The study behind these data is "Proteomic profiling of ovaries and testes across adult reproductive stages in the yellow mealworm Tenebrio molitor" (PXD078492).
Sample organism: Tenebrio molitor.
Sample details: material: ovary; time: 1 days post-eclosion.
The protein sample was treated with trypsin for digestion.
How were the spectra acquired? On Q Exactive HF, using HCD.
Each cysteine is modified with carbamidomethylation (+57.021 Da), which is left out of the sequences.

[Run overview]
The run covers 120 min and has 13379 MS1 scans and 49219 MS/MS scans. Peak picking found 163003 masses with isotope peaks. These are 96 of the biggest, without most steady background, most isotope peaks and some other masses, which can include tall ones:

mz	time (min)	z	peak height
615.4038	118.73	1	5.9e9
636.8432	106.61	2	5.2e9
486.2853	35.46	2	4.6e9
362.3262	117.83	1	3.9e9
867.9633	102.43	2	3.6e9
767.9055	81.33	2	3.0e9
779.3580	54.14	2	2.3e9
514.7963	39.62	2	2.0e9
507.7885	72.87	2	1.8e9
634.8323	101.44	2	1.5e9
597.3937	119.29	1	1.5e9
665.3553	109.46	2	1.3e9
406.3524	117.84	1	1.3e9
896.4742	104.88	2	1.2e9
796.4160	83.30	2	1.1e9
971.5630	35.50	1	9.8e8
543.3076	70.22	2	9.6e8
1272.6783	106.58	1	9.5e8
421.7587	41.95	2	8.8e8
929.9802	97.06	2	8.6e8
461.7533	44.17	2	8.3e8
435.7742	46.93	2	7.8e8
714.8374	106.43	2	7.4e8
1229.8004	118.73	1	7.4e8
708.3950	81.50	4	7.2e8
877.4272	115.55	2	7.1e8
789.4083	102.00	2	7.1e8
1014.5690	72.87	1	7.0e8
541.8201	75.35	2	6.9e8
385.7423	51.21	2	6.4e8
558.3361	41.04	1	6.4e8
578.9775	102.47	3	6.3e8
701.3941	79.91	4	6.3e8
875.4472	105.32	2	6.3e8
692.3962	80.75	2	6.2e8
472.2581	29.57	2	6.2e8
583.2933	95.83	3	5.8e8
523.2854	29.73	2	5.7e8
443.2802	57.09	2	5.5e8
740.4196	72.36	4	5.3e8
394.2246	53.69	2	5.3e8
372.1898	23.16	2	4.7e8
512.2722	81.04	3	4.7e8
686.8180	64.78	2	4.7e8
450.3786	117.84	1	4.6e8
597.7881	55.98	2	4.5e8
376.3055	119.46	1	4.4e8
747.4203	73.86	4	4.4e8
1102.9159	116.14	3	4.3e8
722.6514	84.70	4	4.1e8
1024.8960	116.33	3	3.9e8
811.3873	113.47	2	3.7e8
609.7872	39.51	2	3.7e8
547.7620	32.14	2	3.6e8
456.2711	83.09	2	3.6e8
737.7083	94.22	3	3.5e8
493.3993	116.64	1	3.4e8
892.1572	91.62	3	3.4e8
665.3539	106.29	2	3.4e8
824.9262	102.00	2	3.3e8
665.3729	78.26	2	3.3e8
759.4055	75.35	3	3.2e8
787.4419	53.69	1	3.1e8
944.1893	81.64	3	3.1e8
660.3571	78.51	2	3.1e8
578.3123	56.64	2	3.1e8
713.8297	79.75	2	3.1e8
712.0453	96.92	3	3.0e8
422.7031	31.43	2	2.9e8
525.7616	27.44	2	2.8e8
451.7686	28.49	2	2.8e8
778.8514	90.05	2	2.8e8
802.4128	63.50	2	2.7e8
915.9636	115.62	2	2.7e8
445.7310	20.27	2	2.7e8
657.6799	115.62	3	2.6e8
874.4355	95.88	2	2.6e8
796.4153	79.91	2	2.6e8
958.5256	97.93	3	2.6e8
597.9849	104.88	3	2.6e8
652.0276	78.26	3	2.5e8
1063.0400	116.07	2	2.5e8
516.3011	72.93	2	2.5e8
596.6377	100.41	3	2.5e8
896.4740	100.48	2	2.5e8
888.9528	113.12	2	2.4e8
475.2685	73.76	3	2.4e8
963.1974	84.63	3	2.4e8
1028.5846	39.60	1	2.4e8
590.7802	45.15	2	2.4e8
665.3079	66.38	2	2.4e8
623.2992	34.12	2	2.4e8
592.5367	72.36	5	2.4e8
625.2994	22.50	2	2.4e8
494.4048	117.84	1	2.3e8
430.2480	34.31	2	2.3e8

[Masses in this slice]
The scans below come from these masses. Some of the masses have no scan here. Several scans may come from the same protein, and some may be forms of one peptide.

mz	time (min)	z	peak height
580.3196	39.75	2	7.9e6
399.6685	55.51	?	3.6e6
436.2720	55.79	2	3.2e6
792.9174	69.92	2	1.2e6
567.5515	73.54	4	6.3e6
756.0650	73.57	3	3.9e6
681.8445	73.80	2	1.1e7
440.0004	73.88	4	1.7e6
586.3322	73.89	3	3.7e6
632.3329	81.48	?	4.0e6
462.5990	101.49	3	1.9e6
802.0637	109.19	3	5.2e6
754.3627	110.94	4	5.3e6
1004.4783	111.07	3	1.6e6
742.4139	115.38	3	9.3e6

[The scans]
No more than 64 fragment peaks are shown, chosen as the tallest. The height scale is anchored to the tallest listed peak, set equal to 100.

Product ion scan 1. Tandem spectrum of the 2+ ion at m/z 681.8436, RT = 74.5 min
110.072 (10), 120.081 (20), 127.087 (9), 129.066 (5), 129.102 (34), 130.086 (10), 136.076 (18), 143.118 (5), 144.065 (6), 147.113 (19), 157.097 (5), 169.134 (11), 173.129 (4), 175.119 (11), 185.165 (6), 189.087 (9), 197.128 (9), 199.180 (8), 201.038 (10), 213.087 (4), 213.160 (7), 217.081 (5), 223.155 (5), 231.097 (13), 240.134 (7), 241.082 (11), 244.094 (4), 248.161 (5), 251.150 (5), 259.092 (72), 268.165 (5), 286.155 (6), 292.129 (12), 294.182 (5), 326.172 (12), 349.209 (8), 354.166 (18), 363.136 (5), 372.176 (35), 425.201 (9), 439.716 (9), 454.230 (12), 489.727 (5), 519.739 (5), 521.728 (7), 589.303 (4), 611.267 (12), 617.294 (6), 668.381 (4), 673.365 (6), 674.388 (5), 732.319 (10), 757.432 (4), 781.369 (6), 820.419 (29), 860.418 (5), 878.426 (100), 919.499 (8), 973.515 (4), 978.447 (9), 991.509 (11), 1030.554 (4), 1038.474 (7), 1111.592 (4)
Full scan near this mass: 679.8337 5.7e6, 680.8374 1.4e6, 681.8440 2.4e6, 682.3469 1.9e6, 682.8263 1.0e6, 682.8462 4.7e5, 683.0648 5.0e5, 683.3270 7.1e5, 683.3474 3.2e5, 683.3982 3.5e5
Call: EEIIPVAGEYDK 99%
Protein: Medium-chain specific acyl-CoA dehydrogenase, mitochondrial (GEV33_010775, A0A8J6L9G6)
Peak labels:
ion	m/z
internal AG	129.066
y1-H2O	129.102
y1-NH3	130.086
immonium Y	136.076
y1	147.113
internal PV-CO	169.134
internal PV	197.128
a2	231.097
b2-H2O	241.082
b2	259.092
internal PVA	268.165
b3-H2O	354.166
b3	372.176
y3	425.201
y8++	439.716
internal PVAGE	454.230
y5	611.267
internal PVAGEY	617.294
y7	781.369
y8-H2O	860.418
y8	878.426
y9	991.509

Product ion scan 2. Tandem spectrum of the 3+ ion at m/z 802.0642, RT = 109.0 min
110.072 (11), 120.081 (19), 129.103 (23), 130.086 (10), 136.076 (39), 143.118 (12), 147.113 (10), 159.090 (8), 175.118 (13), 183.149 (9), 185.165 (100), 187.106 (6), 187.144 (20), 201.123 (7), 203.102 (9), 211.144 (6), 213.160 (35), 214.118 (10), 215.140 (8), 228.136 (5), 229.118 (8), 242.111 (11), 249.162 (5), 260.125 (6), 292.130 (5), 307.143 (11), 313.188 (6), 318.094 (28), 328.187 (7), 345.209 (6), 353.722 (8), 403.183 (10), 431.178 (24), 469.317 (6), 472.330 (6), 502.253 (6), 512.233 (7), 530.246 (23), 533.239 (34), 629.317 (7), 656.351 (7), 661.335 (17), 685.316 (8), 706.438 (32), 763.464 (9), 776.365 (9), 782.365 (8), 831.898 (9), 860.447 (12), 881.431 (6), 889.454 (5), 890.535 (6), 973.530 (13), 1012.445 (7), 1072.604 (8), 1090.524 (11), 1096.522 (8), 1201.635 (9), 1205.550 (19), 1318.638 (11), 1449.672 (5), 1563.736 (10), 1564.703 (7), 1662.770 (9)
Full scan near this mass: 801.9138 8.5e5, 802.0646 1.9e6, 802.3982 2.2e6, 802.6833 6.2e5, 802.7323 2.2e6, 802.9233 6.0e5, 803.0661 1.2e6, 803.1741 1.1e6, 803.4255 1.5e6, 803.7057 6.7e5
Call: LVSDDLVVNMIDSNLDKPECK 99%
Protein: Adenylate kinase (Ak2, A0A8J6HLA2)
Peak labels:
ion	m/z
y1-H2O	129.103
y1-NH3	130.086
y1	147.113
a2	185.165
internal DL-CO	201.123
b2	213.160
internal VN	214.118
internal NL	228.136
internal DL	229.118
y2	307.143
internal VVN	313.188
internal SDD	318.094
internal DLV	328.187
internal SDDL	431.178
y8++	502.253
b5-H2O	512.233
b5	530.246
y4	533.239
y5	661.335
y6	776.365
y13++	782.365
y14++	831.898
y15++	881.431
y7	889.454
y9	1090.524
y19++	1096.522
y10	1205.550
y11	1318.638
y12	1449.672
y13	1563.736
y14	1662.770

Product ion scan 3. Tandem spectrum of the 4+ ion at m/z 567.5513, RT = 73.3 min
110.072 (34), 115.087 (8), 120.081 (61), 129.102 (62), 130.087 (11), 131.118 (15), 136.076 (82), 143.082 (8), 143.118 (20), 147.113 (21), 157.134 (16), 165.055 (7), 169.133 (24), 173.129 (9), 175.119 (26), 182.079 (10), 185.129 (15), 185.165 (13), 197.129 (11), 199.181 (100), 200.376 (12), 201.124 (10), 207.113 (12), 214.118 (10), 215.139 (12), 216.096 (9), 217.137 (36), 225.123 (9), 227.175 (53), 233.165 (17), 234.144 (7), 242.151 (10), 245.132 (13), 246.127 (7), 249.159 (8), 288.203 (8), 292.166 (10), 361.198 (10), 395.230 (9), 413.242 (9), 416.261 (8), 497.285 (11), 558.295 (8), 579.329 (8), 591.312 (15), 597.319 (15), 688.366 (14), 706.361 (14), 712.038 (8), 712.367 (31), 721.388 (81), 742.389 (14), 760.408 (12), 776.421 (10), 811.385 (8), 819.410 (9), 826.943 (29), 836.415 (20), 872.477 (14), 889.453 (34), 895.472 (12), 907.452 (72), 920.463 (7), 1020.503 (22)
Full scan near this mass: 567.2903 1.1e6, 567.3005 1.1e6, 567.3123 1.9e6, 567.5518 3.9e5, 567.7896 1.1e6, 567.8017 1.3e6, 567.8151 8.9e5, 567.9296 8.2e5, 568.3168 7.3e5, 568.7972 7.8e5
Call: LQAYHTQTRPLVDYYQIR via the M+2 peak 98%
Protein: Adenylate kinase (Ak2, A0A8J6HLA2)
Peak labels:
ion	m/z
immonium H	110.072
immonium Y	136.076
y1	175.119
b2-NH3	225.123
b2	242.151
y2	288.203
y3	416.261
y4	579.329
y14+++	597.319
y5	742.389
y12++	776.421
y13++	826.943
y14++	895.472

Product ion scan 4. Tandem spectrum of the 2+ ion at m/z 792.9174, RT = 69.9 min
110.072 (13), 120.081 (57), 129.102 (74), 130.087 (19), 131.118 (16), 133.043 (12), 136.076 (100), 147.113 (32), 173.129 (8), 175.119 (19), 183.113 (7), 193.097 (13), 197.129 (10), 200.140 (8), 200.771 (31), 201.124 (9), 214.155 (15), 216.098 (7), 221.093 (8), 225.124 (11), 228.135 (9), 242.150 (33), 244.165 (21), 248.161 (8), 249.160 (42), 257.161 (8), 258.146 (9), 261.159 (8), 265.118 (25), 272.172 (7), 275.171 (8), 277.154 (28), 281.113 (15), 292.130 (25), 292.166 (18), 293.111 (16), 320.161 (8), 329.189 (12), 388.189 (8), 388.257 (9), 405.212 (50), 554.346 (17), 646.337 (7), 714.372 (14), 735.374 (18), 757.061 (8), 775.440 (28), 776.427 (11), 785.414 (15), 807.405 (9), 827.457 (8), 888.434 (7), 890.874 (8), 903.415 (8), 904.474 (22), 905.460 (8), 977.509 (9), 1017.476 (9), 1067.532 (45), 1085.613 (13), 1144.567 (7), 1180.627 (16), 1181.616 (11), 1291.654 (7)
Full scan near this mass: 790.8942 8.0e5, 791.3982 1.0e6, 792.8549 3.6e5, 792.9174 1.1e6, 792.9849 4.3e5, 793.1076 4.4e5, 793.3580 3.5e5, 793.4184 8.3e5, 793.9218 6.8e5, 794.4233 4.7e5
Call: IYQIYEGTTQIQK 99%
Protein: a variant or close relative of Medium-chain specific acyl-CoA dehydrogenase, mitochondrial (GEV33_010775, A0A8J6L9G6)
Peak labels:
ion	m/z
y1-H2O	129.102
y1-NH3	130.087
immonium Y	136.076
y1	147.113
a2	249.160
y2-H2O	257.161
y2-NH3	258.146
y2	275.171
b2	277.154
b3-NH3	388.189
y3	388.257
b3	405.212
y11-NH3++	646.337
y8	904.474
y9	1067.532
y10	1180.627
y11-NH3	1291.654

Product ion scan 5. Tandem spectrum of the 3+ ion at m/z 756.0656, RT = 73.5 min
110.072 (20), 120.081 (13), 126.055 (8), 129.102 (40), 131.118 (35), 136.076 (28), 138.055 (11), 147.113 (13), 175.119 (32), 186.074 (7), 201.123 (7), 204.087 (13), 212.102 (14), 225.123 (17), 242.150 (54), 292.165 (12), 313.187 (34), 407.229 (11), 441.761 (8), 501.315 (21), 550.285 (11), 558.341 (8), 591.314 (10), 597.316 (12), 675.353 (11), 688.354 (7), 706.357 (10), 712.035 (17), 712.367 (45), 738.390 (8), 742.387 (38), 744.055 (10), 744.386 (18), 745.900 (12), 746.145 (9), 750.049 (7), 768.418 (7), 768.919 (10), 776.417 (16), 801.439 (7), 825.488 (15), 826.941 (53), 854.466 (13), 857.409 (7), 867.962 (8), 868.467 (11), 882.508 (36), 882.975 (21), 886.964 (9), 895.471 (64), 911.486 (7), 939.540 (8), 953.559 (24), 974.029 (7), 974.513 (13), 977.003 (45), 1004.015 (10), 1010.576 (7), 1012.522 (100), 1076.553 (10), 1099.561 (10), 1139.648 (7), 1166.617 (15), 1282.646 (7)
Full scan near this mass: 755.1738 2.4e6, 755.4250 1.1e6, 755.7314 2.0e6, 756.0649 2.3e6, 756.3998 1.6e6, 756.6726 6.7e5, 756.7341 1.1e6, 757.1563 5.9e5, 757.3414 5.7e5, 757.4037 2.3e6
Call: LQAYHTQTRPLVDYYQIR via the M+1 peak 99%
Protein: Adenylate kinase (Ak2, A0A8J6HLA2)
Peak labels:
ion	m/z
immonium H	110.072
immonium Y	136.076
y1	175.119
b2-NH3	225.123
b2	242.150
b3	313.187
b9++	550.285
y16+++	675.353
y5	742.387
parent-NH3+++	750.049
y12++	776.417
y13++	826.941
y6	857.409
y14-NH3++	886.964
y14++	895.471
y15++	977.003
y16-NH3++	1004.015
y16++	1012.522
y17++	1076.553
b9	1099.561
y9	1166.617

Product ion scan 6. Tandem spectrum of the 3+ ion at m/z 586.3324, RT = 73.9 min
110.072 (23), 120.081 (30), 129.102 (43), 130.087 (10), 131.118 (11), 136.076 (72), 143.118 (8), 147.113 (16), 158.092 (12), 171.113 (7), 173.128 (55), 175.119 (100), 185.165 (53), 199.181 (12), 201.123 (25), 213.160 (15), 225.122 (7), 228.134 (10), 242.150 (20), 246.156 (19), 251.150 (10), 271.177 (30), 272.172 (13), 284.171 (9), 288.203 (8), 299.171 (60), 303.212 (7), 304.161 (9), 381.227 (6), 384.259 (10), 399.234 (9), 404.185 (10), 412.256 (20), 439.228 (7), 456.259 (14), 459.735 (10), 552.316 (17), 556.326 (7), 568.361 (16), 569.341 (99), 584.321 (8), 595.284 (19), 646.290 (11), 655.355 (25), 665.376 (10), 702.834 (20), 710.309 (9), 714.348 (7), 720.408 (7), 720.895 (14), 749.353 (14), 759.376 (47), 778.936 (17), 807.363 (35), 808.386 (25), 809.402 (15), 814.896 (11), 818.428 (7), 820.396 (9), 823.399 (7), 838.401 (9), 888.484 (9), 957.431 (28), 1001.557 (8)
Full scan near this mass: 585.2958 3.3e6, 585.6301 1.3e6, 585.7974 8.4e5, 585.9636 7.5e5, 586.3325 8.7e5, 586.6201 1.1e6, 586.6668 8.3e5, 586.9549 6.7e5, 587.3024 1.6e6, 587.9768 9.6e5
Call: TVVQAEKLDDLLEKR 90%
Protein: Adenylate kinase (Ak2, A0A8J6HLA2)
Peak labels:
ion	m/z
y1-NH3	158.092
a2	173.128
y1	175.119
b2	201.123
internal VQA	299.171
y2	303.212
y9-H2O++	556.326
y11++	665.376
y12-H2O++	720.408
y12-NH3++	720.895
y13++	778.936
y7	888.484
y8	1001.557

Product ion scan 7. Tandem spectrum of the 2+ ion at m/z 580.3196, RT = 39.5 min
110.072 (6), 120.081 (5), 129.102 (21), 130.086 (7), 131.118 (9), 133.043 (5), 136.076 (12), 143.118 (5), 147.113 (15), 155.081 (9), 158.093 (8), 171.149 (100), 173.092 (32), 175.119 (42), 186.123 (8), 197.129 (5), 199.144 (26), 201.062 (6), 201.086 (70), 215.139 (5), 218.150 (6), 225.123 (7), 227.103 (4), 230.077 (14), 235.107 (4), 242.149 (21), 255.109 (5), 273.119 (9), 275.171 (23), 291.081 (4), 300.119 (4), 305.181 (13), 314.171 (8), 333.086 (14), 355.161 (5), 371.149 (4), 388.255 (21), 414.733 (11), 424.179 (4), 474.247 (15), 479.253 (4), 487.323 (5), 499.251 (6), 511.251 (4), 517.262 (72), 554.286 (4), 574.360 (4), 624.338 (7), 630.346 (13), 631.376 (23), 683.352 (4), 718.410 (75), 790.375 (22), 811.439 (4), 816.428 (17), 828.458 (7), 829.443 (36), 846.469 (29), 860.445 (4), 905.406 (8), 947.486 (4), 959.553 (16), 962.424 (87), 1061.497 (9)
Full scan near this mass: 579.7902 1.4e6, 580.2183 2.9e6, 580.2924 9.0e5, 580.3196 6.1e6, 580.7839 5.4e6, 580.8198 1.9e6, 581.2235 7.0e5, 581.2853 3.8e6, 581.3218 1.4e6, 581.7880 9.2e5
Call: AEIQSGSVLGAK 99%
Protein: Adenylate kinase (Ak2, A0A8J6HLA2)
Peak labels:
ion	m/z
y1-H2O	129.102
y1-NH3	130.086
y1	147.113
a2	173.092
b2	201.086
y2	218.150
internal LGA	242.149
internal QSG-H2O	255.109
internal QSG	273.119
y3	275.171
b3	314.171
y4	388.255
y9-H2O++	414.733
y5	487.323
b5-H2O	511.251
y6	574.360
y7	631.376
y8	718.410
y9-H2O	828.458
y9-NH3	829.443
y9	846.469
y10	959.553

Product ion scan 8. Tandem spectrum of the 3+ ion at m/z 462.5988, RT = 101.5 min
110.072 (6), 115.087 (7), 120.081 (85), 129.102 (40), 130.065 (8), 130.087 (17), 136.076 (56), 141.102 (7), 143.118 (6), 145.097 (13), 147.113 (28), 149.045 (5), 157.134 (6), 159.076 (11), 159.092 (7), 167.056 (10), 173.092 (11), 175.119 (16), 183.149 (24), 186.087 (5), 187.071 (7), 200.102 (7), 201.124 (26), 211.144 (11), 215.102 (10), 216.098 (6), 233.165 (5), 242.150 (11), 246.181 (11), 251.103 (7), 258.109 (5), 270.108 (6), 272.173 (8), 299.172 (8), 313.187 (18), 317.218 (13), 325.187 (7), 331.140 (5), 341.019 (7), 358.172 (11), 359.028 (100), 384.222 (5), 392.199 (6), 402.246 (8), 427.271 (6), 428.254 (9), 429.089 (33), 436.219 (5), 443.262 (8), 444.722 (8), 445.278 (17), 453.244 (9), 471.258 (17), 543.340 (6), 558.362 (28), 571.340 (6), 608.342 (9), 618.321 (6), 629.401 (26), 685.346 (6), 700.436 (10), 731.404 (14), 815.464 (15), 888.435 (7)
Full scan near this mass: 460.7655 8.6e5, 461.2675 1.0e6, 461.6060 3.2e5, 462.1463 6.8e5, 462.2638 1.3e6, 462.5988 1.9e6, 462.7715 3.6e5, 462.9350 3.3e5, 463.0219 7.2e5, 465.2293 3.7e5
Call: TAQGLVDAALQAVK via the M+1 peak 99%
Protein: Adenylate kinase (Ak2, A0A8J6HLA2)
Peak labels:
ion	m/z
y1-H2O	129.102
y1-NH3	130.087
a2	145.097
y1	147.113
b2	173.092
y2	246.181
internal DAA	258.109
internal QGL	299.172
internal ALQ	313.187
y3	317.218
b4	358.172
internal AALQ	384.222
y4-NH3	428.254
a5	443.262
y4	445.278
b5-H2O	453.244
b5	471.258
y5	558.362
y6	629.401
b7	685.346
y7	700.436
y8	815.464

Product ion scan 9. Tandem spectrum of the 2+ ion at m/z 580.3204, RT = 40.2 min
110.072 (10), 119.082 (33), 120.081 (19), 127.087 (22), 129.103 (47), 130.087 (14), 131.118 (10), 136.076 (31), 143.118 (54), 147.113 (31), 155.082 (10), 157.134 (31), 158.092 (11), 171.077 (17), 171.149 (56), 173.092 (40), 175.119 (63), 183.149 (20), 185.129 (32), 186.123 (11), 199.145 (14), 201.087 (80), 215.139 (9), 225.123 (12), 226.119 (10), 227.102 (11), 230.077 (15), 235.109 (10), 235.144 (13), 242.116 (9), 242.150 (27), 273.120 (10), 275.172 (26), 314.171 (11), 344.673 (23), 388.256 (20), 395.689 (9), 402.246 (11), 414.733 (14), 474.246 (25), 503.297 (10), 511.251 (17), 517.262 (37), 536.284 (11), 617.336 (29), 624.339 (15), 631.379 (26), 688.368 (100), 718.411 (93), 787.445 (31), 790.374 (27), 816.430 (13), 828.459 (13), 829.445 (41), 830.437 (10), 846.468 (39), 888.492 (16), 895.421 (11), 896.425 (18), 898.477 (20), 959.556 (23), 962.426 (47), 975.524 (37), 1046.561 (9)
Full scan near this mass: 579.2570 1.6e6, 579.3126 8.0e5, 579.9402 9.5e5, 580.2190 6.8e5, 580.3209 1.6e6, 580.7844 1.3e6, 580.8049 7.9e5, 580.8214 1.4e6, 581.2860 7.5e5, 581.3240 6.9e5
The same precursor as scan 7. Recurring here: scan 7's b3, y1, y3, y4, y7, y8, y9 and y10.
Call: AEIQSGSVLGAK 99%
Protein: Adenylate kinase (Ak2, A0A8J6HLA2)
Peak labels:
ion	m/z
y1-H2O	129.103
y1-NH3	130.087
y1	147.113
a2	173.092
b2	201.087
internal LGA	242.150
internal QSG	273.120
y3	275.172
b3	314.171
y4	388.256
y9-H2O++	414.733
b5-H2O	511.251
y11-NH3++	536.284
y7	631.379
y8	718.411
y9-H2O	828.459
y9-NH3	829.445
y9	846.468
y10	959.556

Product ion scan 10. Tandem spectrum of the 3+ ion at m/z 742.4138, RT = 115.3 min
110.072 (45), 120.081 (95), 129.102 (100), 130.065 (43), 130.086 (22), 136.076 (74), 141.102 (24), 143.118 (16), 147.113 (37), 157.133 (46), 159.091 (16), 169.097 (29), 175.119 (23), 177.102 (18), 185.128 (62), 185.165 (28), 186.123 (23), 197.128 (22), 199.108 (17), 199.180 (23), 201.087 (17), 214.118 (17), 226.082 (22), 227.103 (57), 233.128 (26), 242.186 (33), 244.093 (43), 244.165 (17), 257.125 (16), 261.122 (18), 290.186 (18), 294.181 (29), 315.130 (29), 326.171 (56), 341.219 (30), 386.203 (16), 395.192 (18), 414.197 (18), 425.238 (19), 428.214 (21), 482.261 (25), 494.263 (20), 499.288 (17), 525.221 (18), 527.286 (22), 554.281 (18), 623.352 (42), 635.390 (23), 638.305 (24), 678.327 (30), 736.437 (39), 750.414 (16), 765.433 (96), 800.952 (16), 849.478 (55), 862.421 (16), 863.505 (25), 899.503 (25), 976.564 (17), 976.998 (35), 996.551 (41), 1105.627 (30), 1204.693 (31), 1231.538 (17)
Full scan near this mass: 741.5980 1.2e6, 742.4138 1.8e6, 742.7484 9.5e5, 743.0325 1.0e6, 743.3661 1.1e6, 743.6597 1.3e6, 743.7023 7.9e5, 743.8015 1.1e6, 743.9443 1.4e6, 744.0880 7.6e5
Call: LAENVPAPEVVEIIDKNVFK via the M+1 peak 99%
Protein: Adenylate kinase (Ak2, A0A8J6HLA2)
Peak labels:
ion	m/z
immonium F	120.081
y1-H2O	129.102
y1-NH3	130.086
y1	147.113
a2	157.133
b2	185.128
y3++	197.128
y2	294.181
internal AEN	315.130
internal PEV	326.171
internal PAPE	395.192
internal AENV	414.197
internal PEVV	425.238
b4	428.214
internal PAPEV	494.263
a5	499.288
b5	527.286
internal PEVVE	554.281
y5	635.390
y6	750.414
y13++	765.433
y14++	800.952
y15++	849.478
y7	863.505
y9	1105.627
y10	1204.693

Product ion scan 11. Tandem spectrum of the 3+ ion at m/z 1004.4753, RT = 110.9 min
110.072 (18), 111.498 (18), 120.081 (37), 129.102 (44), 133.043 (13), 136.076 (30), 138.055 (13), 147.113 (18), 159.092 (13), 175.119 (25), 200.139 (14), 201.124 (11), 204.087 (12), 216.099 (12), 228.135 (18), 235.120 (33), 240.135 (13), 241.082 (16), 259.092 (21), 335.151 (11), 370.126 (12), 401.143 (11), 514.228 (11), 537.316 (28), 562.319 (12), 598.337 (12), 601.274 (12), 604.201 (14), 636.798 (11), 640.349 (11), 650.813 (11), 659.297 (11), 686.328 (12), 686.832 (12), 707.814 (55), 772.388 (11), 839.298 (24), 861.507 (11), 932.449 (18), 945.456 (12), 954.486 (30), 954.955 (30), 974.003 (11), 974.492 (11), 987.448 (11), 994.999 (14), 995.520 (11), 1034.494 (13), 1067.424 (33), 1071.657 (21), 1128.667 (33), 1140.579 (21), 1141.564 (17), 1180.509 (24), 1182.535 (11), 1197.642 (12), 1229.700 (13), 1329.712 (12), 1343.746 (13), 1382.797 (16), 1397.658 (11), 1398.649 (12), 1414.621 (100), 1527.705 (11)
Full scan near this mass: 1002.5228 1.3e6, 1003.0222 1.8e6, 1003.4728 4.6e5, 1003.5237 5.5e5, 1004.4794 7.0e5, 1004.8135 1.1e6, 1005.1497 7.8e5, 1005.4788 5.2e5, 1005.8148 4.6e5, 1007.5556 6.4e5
Call: EACDQKPLCVVALLPHILDCQSECR 99%
Protein: Adenylate kinase (Ak2, A0A8J6HLA2)
Peak labels:
ion	m/z
immonium H	110.072
immonium C(cam)	133.043
y1	175.119
y2	335.151
b10++	601.274
b5	604.201
internal PLCVVA	640.349
b11++	650.813
y10++	659.297
b12++	686.328
b12++ isotope	686.832
y11++	707.814
y8	1067.424
y19++	1140.579
y9	1180.509
y23-NH3++	1397.658
y11	1414.621
y12	1527.705

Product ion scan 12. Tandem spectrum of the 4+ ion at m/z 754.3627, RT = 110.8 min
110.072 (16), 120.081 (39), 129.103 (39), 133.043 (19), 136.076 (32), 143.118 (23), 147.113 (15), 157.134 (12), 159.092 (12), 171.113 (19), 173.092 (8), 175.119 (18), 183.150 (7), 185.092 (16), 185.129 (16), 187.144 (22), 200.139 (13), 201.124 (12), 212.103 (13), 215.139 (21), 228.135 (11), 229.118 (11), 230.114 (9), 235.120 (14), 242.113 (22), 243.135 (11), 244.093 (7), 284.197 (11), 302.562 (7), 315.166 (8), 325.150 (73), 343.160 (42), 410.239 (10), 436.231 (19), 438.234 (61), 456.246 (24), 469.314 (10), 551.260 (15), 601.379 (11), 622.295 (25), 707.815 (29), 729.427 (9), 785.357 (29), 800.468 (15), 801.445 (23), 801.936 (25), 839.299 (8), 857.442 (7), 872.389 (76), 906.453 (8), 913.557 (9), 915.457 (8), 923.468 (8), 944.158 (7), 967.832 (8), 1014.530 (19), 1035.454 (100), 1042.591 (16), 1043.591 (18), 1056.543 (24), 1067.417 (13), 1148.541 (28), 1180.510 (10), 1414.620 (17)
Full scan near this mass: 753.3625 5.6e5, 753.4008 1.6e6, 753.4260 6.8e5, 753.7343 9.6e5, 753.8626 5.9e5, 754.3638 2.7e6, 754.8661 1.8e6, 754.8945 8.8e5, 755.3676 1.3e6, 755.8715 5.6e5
Call: EACDQKPLCVVALLPHILDCQSECR via the M+3 peak 60%
Protein: Adenylate kinase (Ak2, A0A8J6HLA2), if the peptide is right
Peak labels:
ion	m/z
immonium H	110.072
immonium C(cam)	133.043
a2	173.092
y1	175.119
y11++	707.815
y8	1067.417
y9	1180.510
y11	1414.620

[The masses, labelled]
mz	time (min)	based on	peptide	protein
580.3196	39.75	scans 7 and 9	AEIQSGSVLGAK	Ak2
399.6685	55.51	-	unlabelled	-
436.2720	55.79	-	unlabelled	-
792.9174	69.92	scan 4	IYQIYEGTTQIQK	a variant or close relative of Medium-chain specific acyl-CoA dehydrogenase, mitochondrial (A0A8J6L9G6)
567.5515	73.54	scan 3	LQAYHTQTRPLVDYYQIR via the M+2 peak	Ak2
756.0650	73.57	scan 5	LQAYHTQTRPLVDYYQIR via the M+1 peak	Ak2
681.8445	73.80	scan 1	EEIIPVAGEYDK	Medium-chain specific acyl-CoA dehydrogenase, mitochondrial (A0A8J6L9G6)
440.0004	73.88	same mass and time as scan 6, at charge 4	TVVQAEKLDDLLEKR	Ak2
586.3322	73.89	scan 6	TVVQAEKLDDLLEKR	Ak2
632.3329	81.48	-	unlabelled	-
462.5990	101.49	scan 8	TAQGLVDAALQAVK via the M+1 peak	Ak2
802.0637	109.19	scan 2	LVSDDLVVNMIDSNLDKPECK	Ak2
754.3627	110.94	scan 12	EACDQKPLCVVALLPHILDCQSECR via the M+3 peak (uncertain)	Ak2, if the peptide is right
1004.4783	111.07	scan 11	EACDQKPLCVVALLPHILDCQSECR	Ak2
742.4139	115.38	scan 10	LAENVPAPEVVEIIDKNVFK via the M+1 peak	Ak2

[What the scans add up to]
- Scans 1 and 4: 2 peptides of Medium-chain specific acyl-CoA dehydrogenase, mitochondrial (GEV33_010775, A0A8J6L9G6) or of its close relatives.
- Scans 2, 3, 5, 6, 7, 8, 9, 10 and 11: 7 peptides of Adenylate kinase (Ak2, A0A8J6HLA2). These scans cover residues 116-129, 257-301, 471-482, 492-512, 523-537 and 606-623 of its 656 residues. Scan 12 may belong here too.